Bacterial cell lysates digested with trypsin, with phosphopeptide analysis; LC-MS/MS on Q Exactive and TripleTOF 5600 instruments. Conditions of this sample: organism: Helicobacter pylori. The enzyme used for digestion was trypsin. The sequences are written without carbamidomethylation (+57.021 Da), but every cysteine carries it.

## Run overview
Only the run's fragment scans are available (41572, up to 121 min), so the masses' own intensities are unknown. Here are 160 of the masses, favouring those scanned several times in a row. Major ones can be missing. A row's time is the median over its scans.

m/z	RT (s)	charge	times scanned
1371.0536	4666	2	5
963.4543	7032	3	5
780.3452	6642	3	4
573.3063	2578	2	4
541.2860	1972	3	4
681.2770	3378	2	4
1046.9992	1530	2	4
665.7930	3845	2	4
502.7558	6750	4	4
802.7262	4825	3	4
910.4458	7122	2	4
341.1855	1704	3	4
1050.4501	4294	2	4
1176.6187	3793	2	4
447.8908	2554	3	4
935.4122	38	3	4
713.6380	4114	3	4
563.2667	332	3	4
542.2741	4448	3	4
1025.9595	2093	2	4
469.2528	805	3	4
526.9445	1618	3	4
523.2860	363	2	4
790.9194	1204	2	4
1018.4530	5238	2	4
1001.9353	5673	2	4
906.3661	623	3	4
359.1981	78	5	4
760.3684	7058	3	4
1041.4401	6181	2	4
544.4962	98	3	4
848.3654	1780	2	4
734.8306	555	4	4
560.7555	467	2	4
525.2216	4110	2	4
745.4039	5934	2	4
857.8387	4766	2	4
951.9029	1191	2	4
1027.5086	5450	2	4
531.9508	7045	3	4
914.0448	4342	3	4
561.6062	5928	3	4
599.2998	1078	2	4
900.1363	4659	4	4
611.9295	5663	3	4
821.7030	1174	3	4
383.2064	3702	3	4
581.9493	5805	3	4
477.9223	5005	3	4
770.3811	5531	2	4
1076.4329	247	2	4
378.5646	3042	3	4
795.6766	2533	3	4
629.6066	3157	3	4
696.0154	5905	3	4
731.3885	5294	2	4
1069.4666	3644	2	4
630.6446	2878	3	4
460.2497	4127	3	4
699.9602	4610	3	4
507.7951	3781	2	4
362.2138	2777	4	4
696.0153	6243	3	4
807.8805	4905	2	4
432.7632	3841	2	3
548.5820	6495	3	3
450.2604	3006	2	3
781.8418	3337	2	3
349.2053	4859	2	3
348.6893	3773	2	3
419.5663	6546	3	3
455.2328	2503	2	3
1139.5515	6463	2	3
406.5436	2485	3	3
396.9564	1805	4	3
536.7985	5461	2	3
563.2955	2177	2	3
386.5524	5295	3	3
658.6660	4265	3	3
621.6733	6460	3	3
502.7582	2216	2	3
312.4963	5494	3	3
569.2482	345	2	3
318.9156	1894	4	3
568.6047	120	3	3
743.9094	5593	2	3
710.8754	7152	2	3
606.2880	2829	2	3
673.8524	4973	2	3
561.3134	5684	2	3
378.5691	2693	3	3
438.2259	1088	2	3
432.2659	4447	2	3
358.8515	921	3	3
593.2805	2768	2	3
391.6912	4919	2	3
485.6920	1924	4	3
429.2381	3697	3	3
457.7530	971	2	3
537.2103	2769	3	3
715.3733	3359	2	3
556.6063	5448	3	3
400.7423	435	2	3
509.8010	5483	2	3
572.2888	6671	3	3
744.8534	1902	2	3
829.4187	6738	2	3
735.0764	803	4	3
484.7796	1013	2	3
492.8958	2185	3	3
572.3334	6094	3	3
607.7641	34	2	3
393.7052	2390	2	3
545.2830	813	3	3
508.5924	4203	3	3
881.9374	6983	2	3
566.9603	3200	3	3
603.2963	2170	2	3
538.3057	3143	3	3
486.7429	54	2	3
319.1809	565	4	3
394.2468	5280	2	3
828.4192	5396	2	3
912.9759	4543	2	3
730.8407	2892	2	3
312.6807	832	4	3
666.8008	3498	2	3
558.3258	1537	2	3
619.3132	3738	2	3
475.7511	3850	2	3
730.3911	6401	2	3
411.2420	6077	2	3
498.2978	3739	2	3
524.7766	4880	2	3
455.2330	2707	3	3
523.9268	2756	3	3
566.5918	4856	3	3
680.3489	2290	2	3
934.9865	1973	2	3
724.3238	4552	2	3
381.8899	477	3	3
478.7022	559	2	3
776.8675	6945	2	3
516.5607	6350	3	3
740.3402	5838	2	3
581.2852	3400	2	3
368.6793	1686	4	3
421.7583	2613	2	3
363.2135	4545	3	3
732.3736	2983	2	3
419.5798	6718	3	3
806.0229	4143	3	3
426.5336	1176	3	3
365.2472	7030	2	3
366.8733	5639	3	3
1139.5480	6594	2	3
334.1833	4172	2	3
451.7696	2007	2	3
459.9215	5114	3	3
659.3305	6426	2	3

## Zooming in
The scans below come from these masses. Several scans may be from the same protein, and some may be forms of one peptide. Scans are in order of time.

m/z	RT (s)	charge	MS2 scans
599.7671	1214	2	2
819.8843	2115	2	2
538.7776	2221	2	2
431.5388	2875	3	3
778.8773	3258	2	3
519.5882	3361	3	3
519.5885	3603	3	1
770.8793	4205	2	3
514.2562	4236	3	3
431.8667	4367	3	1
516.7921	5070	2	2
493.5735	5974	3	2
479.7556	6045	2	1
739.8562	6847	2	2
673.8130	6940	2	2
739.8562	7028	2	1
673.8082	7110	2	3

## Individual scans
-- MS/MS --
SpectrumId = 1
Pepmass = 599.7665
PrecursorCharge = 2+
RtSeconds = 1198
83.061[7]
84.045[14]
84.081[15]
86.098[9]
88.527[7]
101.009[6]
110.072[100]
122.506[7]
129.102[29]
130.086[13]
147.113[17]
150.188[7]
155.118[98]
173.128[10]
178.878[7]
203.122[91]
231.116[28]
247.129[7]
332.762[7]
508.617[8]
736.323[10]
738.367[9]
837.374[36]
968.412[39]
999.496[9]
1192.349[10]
Ranked matches:
1. VMMTNCDSIK: 90%
Protein: Transglycosylase SLT domain-containing protein (HGK51_04745, A0ABD7CCM2)
Matched peaks: 84.081 -> immonium K-NH3 | 86.098 -> immonium L/I | 129.102 -> y1-H2O | 130.086 -> y1-NH3 | 147.113 -> y1 | 203.122 -> a2 | 231.116 -> b2 | 736.323 -> y6 | 837.374 -> y7 | 968.412 -> y8

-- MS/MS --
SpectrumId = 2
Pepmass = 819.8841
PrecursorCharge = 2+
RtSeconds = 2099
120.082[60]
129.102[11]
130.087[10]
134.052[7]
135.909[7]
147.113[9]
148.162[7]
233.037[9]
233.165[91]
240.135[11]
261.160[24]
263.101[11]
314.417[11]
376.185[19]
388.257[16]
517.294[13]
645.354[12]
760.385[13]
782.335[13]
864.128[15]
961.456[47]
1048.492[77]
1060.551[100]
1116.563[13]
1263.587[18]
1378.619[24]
Ranked matches:
1. IFDSQSSNDQELQK: 99%
Protein: Transglycosylase SLT domain-containing protein (HGK51_04745, A0ABD7CCM2)
Matched peaks: 120.082 -> immonium F | 129.102 -> y1-H2O | 130.087 -> y1-NH3 | 147.113 -> y1 | 233.165 -> a2 | 261.160 -> b2 | 263.101 -> int(FD) | 376.185 -> b3 | 388.257 -> y3 | 517.294 -> y4 | 645.354 -> y5 | 760.385 -> y6 | 961.456 -> y8 | 1048.492 -> y9 | 1263.587 -> y11 | 1378.619 -> y12

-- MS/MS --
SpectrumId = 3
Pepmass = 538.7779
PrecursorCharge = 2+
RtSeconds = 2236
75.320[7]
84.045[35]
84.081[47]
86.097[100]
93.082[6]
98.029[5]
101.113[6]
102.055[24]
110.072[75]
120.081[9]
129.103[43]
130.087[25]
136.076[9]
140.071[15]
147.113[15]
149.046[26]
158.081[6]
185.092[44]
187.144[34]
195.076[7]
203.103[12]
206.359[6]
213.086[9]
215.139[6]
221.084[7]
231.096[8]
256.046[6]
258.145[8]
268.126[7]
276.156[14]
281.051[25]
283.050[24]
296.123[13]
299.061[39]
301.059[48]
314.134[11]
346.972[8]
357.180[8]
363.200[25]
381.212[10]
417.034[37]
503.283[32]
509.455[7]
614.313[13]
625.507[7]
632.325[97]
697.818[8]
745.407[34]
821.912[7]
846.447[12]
Ranked matches:
1. ETTIENLEK: 99%
Protein: Sensor histidine kinase ArsS (arsS, O24972)
Matched peaks: 84.045 -> immonium E-H2O | 84.081 -> immonium K-NH3 | 86.097 -> immonium L/I | 102.055 -> a1 | 129.103 -> y1-H2O | 130.087 -> y1-NH3 | 147.113 -> y1 | 203.103 -> a2 | 213.086 -> b2-H2O | 231.096 -> b2 | 258.145 -> y2-H2O | 276.156 -> y2 | 314.134 -> b3-H2O | 357.180 -> int(IEN) | 503.283 -> y4 | 614.313 -> y5-H2O | 632.325 -> y5 | 745.407 -> y6 | 846.447 -> y7

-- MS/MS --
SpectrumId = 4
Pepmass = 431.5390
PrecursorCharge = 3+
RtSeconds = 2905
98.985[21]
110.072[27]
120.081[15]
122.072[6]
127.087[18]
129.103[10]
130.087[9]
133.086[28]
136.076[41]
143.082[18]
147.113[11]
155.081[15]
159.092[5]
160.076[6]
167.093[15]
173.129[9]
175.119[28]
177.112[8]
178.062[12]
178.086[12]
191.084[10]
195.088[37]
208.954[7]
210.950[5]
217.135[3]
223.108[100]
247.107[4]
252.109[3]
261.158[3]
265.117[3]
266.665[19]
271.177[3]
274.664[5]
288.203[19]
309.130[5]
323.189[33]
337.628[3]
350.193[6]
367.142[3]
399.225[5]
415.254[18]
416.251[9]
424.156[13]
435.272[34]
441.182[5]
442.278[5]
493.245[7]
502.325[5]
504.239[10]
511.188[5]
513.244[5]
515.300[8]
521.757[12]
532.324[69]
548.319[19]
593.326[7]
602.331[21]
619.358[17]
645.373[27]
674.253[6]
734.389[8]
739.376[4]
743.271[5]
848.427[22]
Ranked matches:
1. SYGHNDSPFLR: 99%
Protein: Transglycosylase SLT domain-containing protein (HGK51_04745, A0ABD7CCM2)
Matched peaks: 110.072 -> immonium H | 120.081 -> immonium F | 136.076 -> immonium Y | 167.093 -> int(GH-CO) | 175.119 -> y1 | 195.088 -> int(GH) | 223.108 -> a2 | 252.109 -> int(HN) | 261.158 -> int(FL) | 266.665 -> y4++ | 271.177 -> y2-NH3 | 288.203 -> y2 | 309.130 -> int(GHN) | 337.628 -> b6++ | 424.156 -> int(GHND) | 435.272 -> y3 | 493.245 -> y8++ | 513.244 -> y9-NH3++ | 515.300 -> y4-NH3 | 521.757 -> y9++ | 532.324 -> y4 | 602.331 -> y5-NH3 | 619.358 -> y5 | 674.253 -> b6 | 734.389 -> y6 | 743.271 -> b7-H2O | 848.427 -> y7

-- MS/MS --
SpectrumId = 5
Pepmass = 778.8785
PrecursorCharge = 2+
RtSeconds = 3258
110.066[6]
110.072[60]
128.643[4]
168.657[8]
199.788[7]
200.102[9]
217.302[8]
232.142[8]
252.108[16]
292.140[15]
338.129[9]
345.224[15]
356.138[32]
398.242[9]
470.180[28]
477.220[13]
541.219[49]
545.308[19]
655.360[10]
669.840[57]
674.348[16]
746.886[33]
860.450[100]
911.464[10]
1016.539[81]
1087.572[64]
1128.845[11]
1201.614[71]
Ranked matches:
1. M[Oxidation]AHNAGVSVEAELGR: 99%
Protein: Fructose-bisphosphate aldolase (fba, P56109)
Matched peaks: 110.072 -> immonium H | 232.142 -> y2 | 252.108 -> int(HN) | 292.140 -> b3-CH4SO | 338.129 -> b3-H2O | 345.224 -> y3 | 356.138 -> b3 | 470.180 -> b4 | 477.220 -> b5-CH4SO | 541.219 -> b5 | 545.308 -> y5 | 669.840 -> y13++ | 674.348 -> y6 | 860.450 -> y8 | 1016.539 -> y10 | 1087.572 -> y11 | 1201.614 -> y12

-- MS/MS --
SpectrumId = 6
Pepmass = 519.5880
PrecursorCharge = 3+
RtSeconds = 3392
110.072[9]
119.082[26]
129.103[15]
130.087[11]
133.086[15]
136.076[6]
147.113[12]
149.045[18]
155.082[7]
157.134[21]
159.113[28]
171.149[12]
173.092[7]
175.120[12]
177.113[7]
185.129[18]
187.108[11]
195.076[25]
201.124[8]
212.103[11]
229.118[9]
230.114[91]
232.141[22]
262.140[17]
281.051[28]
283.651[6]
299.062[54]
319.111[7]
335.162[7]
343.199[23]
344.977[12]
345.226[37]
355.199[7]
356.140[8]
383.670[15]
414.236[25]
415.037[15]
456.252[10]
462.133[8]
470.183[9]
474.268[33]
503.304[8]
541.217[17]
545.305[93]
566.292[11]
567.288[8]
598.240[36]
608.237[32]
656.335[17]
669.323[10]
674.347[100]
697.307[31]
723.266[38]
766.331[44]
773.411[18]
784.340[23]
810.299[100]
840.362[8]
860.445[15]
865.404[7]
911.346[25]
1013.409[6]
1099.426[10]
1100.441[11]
The same neutral mass as scan 5, in a different charge state, but 2 min later. Recurring here: that scan's b3, b4, b5, y2, y3, y5, y6 and y8.
Ranked matches:
1. M[Oxidation]AHNAGVSVEAELGR: 99%
Protein: Fructose-bisphosphate aldolase (fba, P56109)
Matched peaks: 110.072 -> immonium H | 155.082 -> b2-CH4SO | 175.120 -> y1 | 232.141 -> y2 | 343.199 -> int(GVSV) | 345.226 -> y3 | 356.140 -> b3 | 383.670 -> b8-H2O++ | 456.252 -> y4-H2O | 470.183 -> b4 | 474.268 -> y4 | 541.217 -> b5 | 545.305 -> y5 | 598.240 -> b6 | 656.335 -> y6-H2O | 674.347 -> y6 | 697.307 -> b7 | 766.331 -> b8-H2O | 773.411 -> y7 | 784.340 -> b8 | 860.445 -> y8 | 865.404 -> b9-H2O

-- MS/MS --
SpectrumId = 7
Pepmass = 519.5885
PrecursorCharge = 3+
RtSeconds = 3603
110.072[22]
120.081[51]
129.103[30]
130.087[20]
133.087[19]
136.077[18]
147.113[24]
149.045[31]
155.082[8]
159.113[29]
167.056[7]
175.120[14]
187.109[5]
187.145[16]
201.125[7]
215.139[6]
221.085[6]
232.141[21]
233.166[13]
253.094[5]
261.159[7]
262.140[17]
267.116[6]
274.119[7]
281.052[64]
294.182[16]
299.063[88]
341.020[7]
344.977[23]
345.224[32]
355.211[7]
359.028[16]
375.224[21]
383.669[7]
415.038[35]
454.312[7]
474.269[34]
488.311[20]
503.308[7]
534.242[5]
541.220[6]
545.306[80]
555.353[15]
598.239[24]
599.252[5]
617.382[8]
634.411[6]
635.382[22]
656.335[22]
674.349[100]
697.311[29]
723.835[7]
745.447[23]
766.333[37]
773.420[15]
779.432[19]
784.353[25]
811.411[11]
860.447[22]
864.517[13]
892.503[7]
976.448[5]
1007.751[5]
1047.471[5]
The same neutral mass as scan 5, in a different charge state, but 6 min later. Recurring here: that scan's b5, y2, y3, y5, y6 and y8.
Ranked matches:
1. M[Oxidation]AHNAGVSVEAELGR: 99%
Protein: Fructose-bisphosphate aldolase (fba, P56109)
Matched peaks: 110.072 -> immonium H | 155.082 -> b2-CH4SO | 175.120 -> y1 | 232.141 -> y2 | 345.224 -> y3 | 383.669 -> b8-H2O++ | 474.269 -> y4 | 534.242 -> b6-CH4SO | 541.220 -> b5 | 545.306 -> y5 | 598.239 -> b6 | 656.335 -> y6-H2O | 674.349 -> y6 | 697.311 -> b7 | 766.333 -> b8-H2O | 773.420 -> y7 | 860.447 -> y8

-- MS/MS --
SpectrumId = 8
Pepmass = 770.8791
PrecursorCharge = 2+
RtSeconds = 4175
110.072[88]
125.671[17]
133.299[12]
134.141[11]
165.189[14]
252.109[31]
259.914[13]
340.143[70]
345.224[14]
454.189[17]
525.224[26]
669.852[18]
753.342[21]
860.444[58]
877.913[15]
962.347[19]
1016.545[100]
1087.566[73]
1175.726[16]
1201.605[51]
Compared with scan 6, the neutral mass is about 16.00 Da lighter. Recurring here: scan 6's y3 and y8. Shifted by that mass: that scan's b3 to 340.143, b4 to 454.189, b5 to 525.224.
Ranked matches:
1. MAHNAGVSVEAELGR: 90%
Protein: Fructose-bisphosphate aldolase (fba, P56109)
Matched peaks: 110.072 -> immonium H | 252.109 -> int(HN) | 340.143 -> b3 | 345.224 -> y3 | 454.189 -> b4 | 525.224 -> b5 | 669.852 -> y13++ | 860.444 -> y8 | 1016.545 -> y10 | 1087.566 -> y11 | 1201.605 -> y12

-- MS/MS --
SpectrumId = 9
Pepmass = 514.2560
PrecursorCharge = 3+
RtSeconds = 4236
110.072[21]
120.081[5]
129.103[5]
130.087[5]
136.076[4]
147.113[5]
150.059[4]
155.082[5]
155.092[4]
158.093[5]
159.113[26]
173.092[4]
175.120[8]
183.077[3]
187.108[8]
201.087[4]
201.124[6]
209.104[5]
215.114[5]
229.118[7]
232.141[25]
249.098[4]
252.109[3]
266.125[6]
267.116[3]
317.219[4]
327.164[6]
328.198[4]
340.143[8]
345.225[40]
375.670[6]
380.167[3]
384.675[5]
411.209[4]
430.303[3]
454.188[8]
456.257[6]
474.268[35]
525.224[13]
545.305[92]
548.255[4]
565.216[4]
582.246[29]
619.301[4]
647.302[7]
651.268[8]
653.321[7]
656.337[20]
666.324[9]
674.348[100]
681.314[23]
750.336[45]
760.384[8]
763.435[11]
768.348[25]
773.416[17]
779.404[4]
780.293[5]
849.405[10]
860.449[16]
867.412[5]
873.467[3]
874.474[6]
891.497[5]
Same neutral mass as scan 8, at another charge. The peaks in common include scan 8's b3, b4, b5, y3 and y8.
Ranked matches:
1. MAHNAGVSVEAELGR: 99%
Protein: Fructose-bisphosphate aldolase (fba, P56109)
Matched peaks: 110.072 -> immonium H | 158.093 -> y1-NH3 | 159.113 -> int(VS-CO) | 173.092 -> int(EA-CO) | 175.120 -> y1 | 183.077 -> int(EA-H2O) | 187.108 -> int(VS) | 201.087 -> int(EA) | 201.124 -> int(VE-CO) | 209.104 -> int(AH) | 215.114 -> y2-NH3 | 229.118 -> int(VE) | 232.141 -> y2 | 252.109 -> int(HN) | 328.198 -> y3-NH3 | 340.143 -> b3 | 345.225 -> y3 | 375.670 -> b8-H2O++ | 380.167 -> int(HNAG) | 384.675 -> b8++ | 454.188 -> b4 | 456.257 -> y4-H2O | 474.268 -> y4 | 525.224 -> b5 | 545.305 -> y5 | 565.216 -> b6-NH3 | 582.246 -> b6 | 653.321 -> a7 | 656.337 -> y6-H2O | 674.348 -> y6 | 681.314 -> b7 | 750.336 -> b8-H2O | 768.348 -> b8 | 773.416 -> y7 | 849.405 -> b9-H2O | 860.449 -> y8 | 867.412 -> b9

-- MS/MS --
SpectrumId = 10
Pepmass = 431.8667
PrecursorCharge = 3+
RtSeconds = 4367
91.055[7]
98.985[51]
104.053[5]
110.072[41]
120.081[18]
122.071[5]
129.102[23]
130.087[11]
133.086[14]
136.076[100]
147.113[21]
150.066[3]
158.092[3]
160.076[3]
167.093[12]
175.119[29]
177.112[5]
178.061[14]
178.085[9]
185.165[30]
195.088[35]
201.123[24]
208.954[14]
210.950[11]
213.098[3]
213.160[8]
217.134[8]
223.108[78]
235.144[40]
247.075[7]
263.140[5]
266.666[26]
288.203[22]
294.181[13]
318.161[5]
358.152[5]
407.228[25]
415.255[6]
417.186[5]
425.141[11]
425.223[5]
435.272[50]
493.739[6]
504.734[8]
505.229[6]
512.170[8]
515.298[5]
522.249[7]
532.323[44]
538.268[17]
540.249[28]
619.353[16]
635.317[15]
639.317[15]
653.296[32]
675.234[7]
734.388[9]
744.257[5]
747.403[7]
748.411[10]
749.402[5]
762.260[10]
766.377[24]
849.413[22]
Compared with scan 4, this peptide measures about 0.98 Da heavier. The peaks in common include that scan's y1, y2, y3, y4, y4++, y5 and y6. Moved by the same mass, divided by the ion's charge: scan 4's b6 to 675.234, y7 to 849.413, y8++ to 493.739, y9++ to 522.249.
Ranked matches:
1. SYGHN[Deamidated]DSPFLR: 99%
Protein: Transglycosylase SLT domain-containing protein (HGK51_04745, A0ABD7CCM2)
Matched peaks: 110.072 -> immonium H | 120.081 -> immonium F | 136.076 -> immonium Y | 158.092 -> y1-NH3 | 167.093 -> int(GH-CO) | 175.119 -> y1 | 195.088 -> int(GH) | 223.108 -> a2 | 266.666 -> y4++ | 288.203 -> y2 | 358.152 -> int(YGH) | 425.141 -> int(GHN[Deamidated]D) | 435.272 -> y3 | 493.739 -> y8++ | 515.298 -> y4-NH3 | 522.249 -> y9++ | 532.323 -> y4 | 619.353 -> y5 | 675.234 -> b6 | 734.388 -> y6 | 744.257 -> b7-H2O | 849.413 -> y7

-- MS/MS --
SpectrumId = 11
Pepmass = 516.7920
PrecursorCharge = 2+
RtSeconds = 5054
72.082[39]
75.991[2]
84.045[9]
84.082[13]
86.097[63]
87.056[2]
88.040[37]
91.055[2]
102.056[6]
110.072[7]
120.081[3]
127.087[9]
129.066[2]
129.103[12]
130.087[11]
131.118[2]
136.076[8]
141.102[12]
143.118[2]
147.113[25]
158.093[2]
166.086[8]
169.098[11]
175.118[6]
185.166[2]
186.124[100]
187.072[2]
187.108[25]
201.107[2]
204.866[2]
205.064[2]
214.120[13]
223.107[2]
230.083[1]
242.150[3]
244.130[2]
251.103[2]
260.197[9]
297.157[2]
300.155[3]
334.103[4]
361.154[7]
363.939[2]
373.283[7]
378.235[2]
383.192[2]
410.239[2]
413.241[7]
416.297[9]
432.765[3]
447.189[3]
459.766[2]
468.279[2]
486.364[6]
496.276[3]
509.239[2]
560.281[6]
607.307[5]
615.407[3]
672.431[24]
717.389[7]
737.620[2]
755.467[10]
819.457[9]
Ranked matches:
1. NVM[Oxidation]GELLIK: 99%
Protein: Transglycosylase SLT domain-containing protein (HGK51_04745, A0ABD7CCM2)
Matched peaks: 72.082 -> immonium V | 84.045 -> immonium E-H2O | 84.082 -> immonium K-NH3 | 86.097 -> immonium L/I | 87.056 -> a1 | 102.056 -> immonium E | 129.103 -> y1-H2O | 130.087 -> y1-NH3 | 147.113 -> y1 | 186.124 -> a2 | 187.072 -> int(GE) | 205.064 -> int(M[Oxidation]G) | 214.120 -> b2 | 260.197 -> y2 | 297.157 -> b3-CH4SO | 300.155 -> int(GEL) | 361.154 -> b3 | 373.283 -> y3 | 378.235 -> y7-CH4SO++ | 410.239 -> y7++ | 413.241 -> int(GELL) | 447.189 -> int(M[Oxidation]GEL) | 459.766 -> y8++ | 486.364 -> y4 | 615.407 -> y5 | 672.431 -> y6 | 755.467 -> y7-CH4SO | 819.457 -> y7

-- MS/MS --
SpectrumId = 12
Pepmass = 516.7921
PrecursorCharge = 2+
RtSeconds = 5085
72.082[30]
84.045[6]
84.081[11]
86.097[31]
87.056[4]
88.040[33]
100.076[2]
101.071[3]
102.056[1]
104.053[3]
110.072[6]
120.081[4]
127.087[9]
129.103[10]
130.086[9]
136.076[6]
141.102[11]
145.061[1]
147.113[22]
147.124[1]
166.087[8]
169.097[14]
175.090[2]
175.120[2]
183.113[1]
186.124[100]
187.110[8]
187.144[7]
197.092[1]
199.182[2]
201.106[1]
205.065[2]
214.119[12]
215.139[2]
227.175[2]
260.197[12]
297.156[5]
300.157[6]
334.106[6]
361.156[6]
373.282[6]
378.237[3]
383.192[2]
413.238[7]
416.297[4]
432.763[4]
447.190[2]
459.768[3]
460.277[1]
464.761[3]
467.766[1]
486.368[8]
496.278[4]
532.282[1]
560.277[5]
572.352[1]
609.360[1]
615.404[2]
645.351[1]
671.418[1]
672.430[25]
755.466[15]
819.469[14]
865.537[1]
The same precursor as scan 11. The peaks in common include scan 11's y1, y2, y3, y4, y5, y6, y7 and y8++.
Ranked matches:
1. NVM[Oxidation]GELLIK: 99%
Protein: Transglycosylase SLT domain-containing protein (HGK51_04745, A0ABD7CCM2)
Matched peaks: 72.082 -> immonium V | 84.045 -> immonium E-H2O | 84.081 -> immonium K-NH3 | 86.097 -> immonium L/I | 87.056 -> a1 | 102.056 -> immonium E | 104.053 -> immonium M | 129.103 -> y1-H2O | 130.086 -> y1-NH3 | 147.113 -> y1 | 186.124 -> a2 | 197.092 -> b2-NH3 | 199.182 -> int(LL-CO) | 205.065 -> int(M[Oxidation]G) | 214.119 -> b2 | 227.175 -> int(LL) | 260.197 -> y2 | 297.156 -> b3-CH4SO | 300.157 -> int(GEL) | 334.106 -> int(M[Oxidation]GE) | 361.156 -> b3 | 373.282 -> y3 | 413.238 -> int(GELL) | 447.190 -> int(M[Oxidation]GEL) | 459.768 -> y8++ | 486.368 -> y4 | 615.404 -> y5 | 672.430 -> y6 | 755.466 -> y7-CH4SO | 819.469 -> y7

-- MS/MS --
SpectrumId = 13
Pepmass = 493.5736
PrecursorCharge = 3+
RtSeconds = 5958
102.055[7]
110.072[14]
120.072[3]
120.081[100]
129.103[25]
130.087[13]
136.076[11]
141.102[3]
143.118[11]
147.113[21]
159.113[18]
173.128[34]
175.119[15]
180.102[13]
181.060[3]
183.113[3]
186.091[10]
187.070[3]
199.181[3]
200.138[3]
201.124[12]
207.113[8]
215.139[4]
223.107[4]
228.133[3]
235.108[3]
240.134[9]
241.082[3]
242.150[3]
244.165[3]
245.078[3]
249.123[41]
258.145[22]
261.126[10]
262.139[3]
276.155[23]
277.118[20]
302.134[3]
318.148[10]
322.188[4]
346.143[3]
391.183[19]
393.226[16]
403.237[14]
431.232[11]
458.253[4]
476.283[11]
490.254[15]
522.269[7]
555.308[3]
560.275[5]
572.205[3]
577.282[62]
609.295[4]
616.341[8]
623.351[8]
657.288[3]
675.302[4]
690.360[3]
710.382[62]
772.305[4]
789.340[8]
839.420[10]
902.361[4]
Ranked matches:
1. LM[Oxidation]GIEDNISVDEK: 99%
Protein: Fructose-bisphosphate aldolase (fba, P56109)
Matched peaks: 102.055 -> immonium E | 129.103 -> y1-H2O | 130.087 -> y1-NH3 | 147.113 -> y1 | 258.145 -> y2-H2O | 261.126 -> b2 | 276.155 -> y2 | 302.134 -> int(SVD) | 318.148 -> b3 | 391.183 -> y3 | 403.237 -> a4 | 431.232 -> b4 | 490.254 -> y4 | 560.275 -> b5 | 577.282 -> y5 | 657.288 -> b6-H2O | 675.302 -> b6 | 690.360 -> y6 | 789.340 -> b7
Apparently also in the isolation window: FESFSTLR, 2+, precursor 493.75. Ions: 175.119 -> y1 | 277.118 -> b2 | 476.283 -> y4 | 623.351 -> y5 | 710.382 -> y6 | 839.420 -> y7

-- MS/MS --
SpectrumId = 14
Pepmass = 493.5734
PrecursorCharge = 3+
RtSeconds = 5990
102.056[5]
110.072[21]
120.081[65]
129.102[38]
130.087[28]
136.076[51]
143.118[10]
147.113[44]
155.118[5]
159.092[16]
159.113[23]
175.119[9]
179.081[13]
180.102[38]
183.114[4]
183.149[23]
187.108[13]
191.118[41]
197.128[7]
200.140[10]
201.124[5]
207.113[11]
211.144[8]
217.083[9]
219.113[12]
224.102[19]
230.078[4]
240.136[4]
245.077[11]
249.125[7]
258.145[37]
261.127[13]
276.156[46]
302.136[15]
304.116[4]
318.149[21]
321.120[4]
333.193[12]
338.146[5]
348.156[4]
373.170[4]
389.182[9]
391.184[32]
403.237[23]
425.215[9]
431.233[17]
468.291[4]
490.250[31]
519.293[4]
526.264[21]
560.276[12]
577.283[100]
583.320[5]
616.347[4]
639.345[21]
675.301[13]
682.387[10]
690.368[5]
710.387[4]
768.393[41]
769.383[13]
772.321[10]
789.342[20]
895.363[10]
Same precursor as scan 13. Shared peaks include that scan's b6, b7, y1, y2, y3, y4, y5 and y6.
Ranked matches:
1. LM[Oxidation]GIEDNISVDEK: 99%
Protein: Fructose-bisphosphate aldolase (fba, P56109)
Matched peaks: 102.056 -> immonium E | 129.102 -> y1-H2O | 130.087 -> y1-NH3 | 147.113 -> y1 | 197.128 -> b2-CH4SO | 258.145 -> y2-H2O | 261.127 -> b2 | 276.156 -> y2 | 302.136 -> int(SVD) | 318.149 -> b3 | 373.170 -> y3-H2O | 391.184 -> y3 | 403.237 -> a4 | 431.233 -> b4 | 490.250 -> y4 | 560.276 -> b5 | 577.283 -> y5 | 675.301 -> b6 | 690.368 -> y6 | 772.321 -> b7-NH3 | 789.342 -> b7
Apparently also in the isolation window: AFEITSYR, 2+, precursor 493.75. Ions: 175.119 -> y1 | 219.113 -> b2 | 348.156 -> b3 | 425.215 -> y3 | 526.264 -> y4 | 639.345 -> y5 | 768.393 -> y6

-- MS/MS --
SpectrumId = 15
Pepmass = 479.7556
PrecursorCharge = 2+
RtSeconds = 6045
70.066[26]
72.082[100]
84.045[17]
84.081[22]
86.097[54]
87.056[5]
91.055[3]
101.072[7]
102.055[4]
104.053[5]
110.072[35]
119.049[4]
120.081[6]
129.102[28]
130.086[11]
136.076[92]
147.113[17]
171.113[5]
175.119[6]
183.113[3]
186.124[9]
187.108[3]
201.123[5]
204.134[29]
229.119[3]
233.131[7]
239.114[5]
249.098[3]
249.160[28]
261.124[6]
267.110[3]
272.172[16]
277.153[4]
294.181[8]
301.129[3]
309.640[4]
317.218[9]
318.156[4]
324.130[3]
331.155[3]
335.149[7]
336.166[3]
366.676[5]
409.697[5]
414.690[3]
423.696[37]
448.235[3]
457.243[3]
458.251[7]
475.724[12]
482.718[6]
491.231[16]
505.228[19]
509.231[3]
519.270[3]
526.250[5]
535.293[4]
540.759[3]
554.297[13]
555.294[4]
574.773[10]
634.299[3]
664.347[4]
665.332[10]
Ranked matches:
1. YLQPYFK: 70%
Protein: Sensor histidine kinase ArsS (arsS, O24972), if the peptide is right
Matched peaks: 70.066 -> immonium P | 84.045 -> immonium Q-NH3 | 84.081 -> immonium K-NH3 | 86.097 -> immonium L/I | 101.072 -> immonium Q | 120.081 -> immonium F | 129.102 -> y1-H2O | 130.086 -> y1-NH3 | 136.076 -> immonium Y | 147.113 -> y1 | 249.160 -> a2 | 277.153 -> b2 | 294.181 -> y2 | 457.243 -> y3 | 554.297 -> y4 | 665.332 -> b5
Apparently also in the isolation window: EHGLEGVSGLHFHTHCEQNADALCR, 6+, precursor 479.89. Ions: 175.119 -> y1 | 267.110 -> b2 | 324.130 -> b3 | 335.149 -> y2 | 448.235 -> y3 | 519.270 -> y4 | 634.299 -> y5

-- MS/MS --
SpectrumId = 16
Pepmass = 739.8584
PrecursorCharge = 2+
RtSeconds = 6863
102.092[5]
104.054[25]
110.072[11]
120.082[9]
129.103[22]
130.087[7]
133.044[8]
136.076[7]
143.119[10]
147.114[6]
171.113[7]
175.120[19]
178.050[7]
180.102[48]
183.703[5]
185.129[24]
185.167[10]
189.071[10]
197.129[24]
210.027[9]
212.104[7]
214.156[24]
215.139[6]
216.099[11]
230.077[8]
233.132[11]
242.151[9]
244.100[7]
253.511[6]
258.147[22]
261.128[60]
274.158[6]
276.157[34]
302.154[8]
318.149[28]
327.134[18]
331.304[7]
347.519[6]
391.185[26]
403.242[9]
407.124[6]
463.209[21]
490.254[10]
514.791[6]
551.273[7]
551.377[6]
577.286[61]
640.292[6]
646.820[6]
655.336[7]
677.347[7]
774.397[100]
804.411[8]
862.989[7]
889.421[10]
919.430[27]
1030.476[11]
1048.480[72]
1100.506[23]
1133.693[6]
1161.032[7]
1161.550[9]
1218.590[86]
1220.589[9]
Same neutral mass as scan 13, at another charge, but 15 min later. Shared peaks include scan 13's b2, b3, y1, y2, y3, y4 and y5.
Ranked matches:
1. LM[Oxidation]GIEDNISVDEK: 99%
Protein: Fructose-bisphosphate aldolase (fba, P56109)
Matched peaks: 104.054 -> immonium M | 129.103 -> y1-H2O | 130.087 -> y1-NH3 | 143.119 -> int(GI-CO) | 147.114 -> y1 | 171.113 -> int(GI) | 197.129 -> b2-CH4SO | 230.077 -> int(DN) | 233.132 -> a2 | 258.147 -> y2-H2O | 261.128 -> b2 | 276.157 -> y2 | 318.149 -> b3 | 391.185 -> y3 | 490.254 -> y4 | 577.286 -> y5 | 804.411 -> y7 | 919.430 -> y8 | 1030.476 -> y9-H2O | 1048.480 -> y9 | 1218.590 -> y11

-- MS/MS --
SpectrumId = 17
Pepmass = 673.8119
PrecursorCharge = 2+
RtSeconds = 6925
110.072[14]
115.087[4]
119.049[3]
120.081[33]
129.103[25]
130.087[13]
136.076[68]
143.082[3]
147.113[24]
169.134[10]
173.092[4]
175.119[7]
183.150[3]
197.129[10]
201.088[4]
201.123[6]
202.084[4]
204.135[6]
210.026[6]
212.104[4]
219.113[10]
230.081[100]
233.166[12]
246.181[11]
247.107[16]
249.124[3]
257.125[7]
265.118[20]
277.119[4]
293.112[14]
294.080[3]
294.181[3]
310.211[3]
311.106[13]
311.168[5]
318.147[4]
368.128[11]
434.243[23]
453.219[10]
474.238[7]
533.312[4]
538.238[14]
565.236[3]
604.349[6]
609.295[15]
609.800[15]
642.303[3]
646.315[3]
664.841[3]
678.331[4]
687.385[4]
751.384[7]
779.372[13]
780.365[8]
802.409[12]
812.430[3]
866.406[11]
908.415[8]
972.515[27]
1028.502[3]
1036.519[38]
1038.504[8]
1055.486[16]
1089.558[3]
Ranked matches:
1. YM[Oxidation]GIDM[Oxidation]AVGMVK: 99%
Protein: Fructose-bisphosphate aldolase (fba, P56109)
Matched peaks: 129.103 -> y1-H2O | 130.087 -> y1-NH3 | 136.076 -> immonium Y | 147.113 -> y1 | 246.181 -> y2 | 247.107 -> b2-CH4SO | 311.106 -> b2 | 318.147 -> int(M[Oxidation]GI) | 368.128 -> b3 | 434.243 -> y4 | 533.312 -> y5 | 604.349 -> y6 | 687.385 -> y7-CH4SO | 751.384 -> y7 | 802.409 -> y8-CH4SO | 866.406 -> y8 | 972.515 -> y10-CH4SO | 1036.519 -> y10

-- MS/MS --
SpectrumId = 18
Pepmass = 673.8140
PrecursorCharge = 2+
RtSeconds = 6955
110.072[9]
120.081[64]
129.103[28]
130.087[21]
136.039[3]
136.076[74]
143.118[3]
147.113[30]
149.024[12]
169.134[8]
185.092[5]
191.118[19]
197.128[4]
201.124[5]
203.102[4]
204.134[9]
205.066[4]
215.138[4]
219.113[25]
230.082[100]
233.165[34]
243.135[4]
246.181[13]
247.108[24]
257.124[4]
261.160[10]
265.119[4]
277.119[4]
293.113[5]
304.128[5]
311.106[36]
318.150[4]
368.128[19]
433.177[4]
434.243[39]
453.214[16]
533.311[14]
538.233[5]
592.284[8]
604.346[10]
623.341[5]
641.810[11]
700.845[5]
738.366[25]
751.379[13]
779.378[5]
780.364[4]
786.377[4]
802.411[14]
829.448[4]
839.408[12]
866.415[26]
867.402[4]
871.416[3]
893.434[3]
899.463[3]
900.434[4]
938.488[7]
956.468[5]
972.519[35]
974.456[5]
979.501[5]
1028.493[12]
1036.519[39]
Same precursor as scan 17. The peaks in common include scan 17's y1, y2, y4, y5, y6, y7, y8 and y10.
Ranked matches:
1. YM[Oxidation]GIDM[Oxidation]AVGMVK: 99%
Protein: Fructose-bisphosphate aldolase (fba, P56109)
Matched peaks: 129.103 -> y1-H2O | 130.087 -> y1-NH3 | 136.076 -> immonium Y | 147.113 -> y1 | 246.181 -> y2 | 247.108 -> b2-CH4SO | 304.128 -> b3-CH4SO | 311.106 -> b2 | 318.150 -> int(M[Oxidation]GI) | 368.128 -> b3 | 433.177 -> int(M[Oxidation]GID) | 434.243 -> y4 | 533.311 -> y5 | 592.284 -> y11++ | 604.346 -> y6 | 641.810 -> p-CH4SO++ | 751.379 -> y7 | 802.411 -> y8-CH4SO | 866.415 -> y8 | 972.519 -> y10-CH4SO | 979.501 -> y9 | 1036.519 -> y10

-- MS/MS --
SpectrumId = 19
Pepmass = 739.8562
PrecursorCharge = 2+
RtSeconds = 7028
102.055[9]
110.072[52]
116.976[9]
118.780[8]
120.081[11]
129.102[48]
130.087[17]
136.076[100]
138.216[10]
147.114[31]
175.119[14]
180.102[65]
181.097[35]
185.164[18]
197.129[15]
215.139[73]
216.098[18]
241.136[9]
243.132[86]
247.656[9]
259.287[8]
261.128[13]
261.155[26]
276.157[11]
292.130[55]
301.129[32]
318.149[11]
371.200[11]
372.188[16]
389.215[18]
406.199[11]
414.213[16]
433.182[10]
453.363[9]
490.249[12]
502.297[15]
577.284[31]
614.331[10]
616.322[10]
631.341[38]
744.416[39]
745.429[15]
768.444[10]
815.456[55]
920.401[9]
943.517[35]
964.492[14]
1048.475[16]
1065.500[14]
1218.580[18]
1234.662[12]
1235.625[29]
Same neutral mass as scan 14, in a different charge state, but 17 min later. Shared peaks include scan 14's b2, b3, y1, y2, y4 and y5.
Ranked matches:
1. LM[Oxidation]GIEDNISVDEK: 90%
Protein: Fructose-bisphosphate aldolase (fba, P56109)
Matched peaks: 102.055 -> immonium E | 129.102 -> y1-H2O | 130.087 -> y1-NH3 | 147.114 -> y1 | 197.129 -> b2-CH4SO | 261.128 -> b2 | 276.157 -> y2 | 318.149 -> b3 | 490.249 -> y4 | 577.284 -> y5 | 1048.475 -> y9 | 1218.580 -> y11
Apparently also in the isolation window: LEYQQALEIQNK, 2+, precursor 738.89. Ions: 243.132 -> b2 | 261.155 -> y2 | 389.215 -> y3 | 406.199 -> b3 | 502.297 -> y4 | 631.341 -> y5 | 943.517 -> y8

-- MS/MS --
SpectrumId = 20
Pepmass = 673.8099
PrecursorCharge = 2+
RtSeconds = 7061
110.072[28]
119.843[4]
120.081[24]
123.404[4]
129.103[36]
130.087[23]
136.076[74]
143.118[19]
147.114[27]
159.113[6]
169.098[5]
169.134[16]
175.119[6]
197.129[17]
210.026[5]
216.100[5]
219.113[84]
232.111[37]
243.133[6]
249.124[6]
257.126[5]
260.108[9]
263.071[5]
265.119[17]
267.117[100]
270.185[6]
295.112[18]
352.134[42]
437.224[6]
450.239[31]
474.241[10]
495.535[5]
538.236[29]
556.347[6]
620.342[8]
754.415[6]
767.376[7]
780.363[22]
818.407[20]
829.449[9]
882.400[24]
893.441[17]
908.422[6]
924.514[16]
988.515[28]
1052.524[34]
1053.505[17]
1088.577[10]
Ranked matches:
1. YMGIDM[Oxidation]AVGM[Oxidation]VK: 99%
Protein: Fructose-bisphosphate aldolase (fba, P56109)
Matched peaks: 129.103 -> y1-H2O | 130.087 -> y1-NH3 | 136.076 -> immonium Y | 147.114 -> y1 | 263.071 -> int(DM[Oxidation]) | 267.117 -> a2 | 295.112 -> b2 | 352.134 -> b3 | 450.239 -> y4 | 556.347 -> y6-CH4SO | 620.342 -> y6 | 767.376 -> y7 | 818.407 -> y8-CH4SO | 882.400 -> y8 | 988.515 -> y10-CH4SO | 1052.524 -> y10

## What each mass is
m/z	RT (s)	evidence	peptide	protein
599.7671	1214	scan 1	VMMTNCDSIK	Transglycosylase SLT domain-containing protein (A0ABD7CCM2)
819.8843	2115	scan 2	IFDSQSSNDQELQK	Transglycosylase SLT domain-containing protein (A0ABD7CCM2)
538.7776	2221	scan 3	ETTIENLEK	arsS
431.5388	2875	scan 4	SYGHNDSPFLR	Transglycosylase SLT domain-containing protein (A0ABD7CCM2)
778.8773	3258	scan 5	M[Oxidation]AHNAGVSVEAELGR	fba
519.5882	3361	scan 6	M[Oxidation]AHNAGVSVEAELGR	fba
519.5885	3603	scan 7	M[Oxidation]AHNAGVSVEAELGR	fba
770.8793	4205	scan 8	MAHNAGVSVEAELGR	fba
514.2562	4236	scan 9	MAHNAGVSVEAELGR	fba
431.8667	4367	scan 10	SYGHN[Deamidated]DSPFLR	Transglycosylase SLT domain-containing protein (A0ABD7CCM2)
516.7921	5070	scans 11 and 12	NVM[Oxidation]GELLIK	Transglycosylase SLT domain-containing protein (A0ABD7CCM2)
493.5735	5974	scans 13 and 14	LM[Oxidation]GIEDNISVDEK	fba
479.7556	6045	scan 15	YLQPYFK (uncertain)	arsS, if the peptide is right
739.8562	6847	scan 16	LM[Oxidation]GIEDNISVDEK	fba
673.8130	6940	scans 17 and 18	YM[Oxidation]GIDM[Oxidation]AVGMVK	fba
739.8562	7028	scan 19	LM[Oxidation]GIEDNISVDEK	fba
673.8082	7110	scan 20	YMGIDM[Oxidation]AVGM[Oxidation]VK	fba

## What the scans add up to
- Scans 1, 2, 4, 10, 11 and 12: 4 peptides of Transglycosylase SLT domain-containing protein (HGK51_04745, A0ABD7CCM2). These scans cover residues 55-64, 125-144 and 210-223 of its 355 residues.
- Scans 5, 6, 7, 8, 9, 13, 14, 16, 17, 18, 19 and 20: 3 peptides of Fructose-bisphosphate aldolase (fba, P56109). These scans cover residues 55-66 and 123-150 of its 307 residues.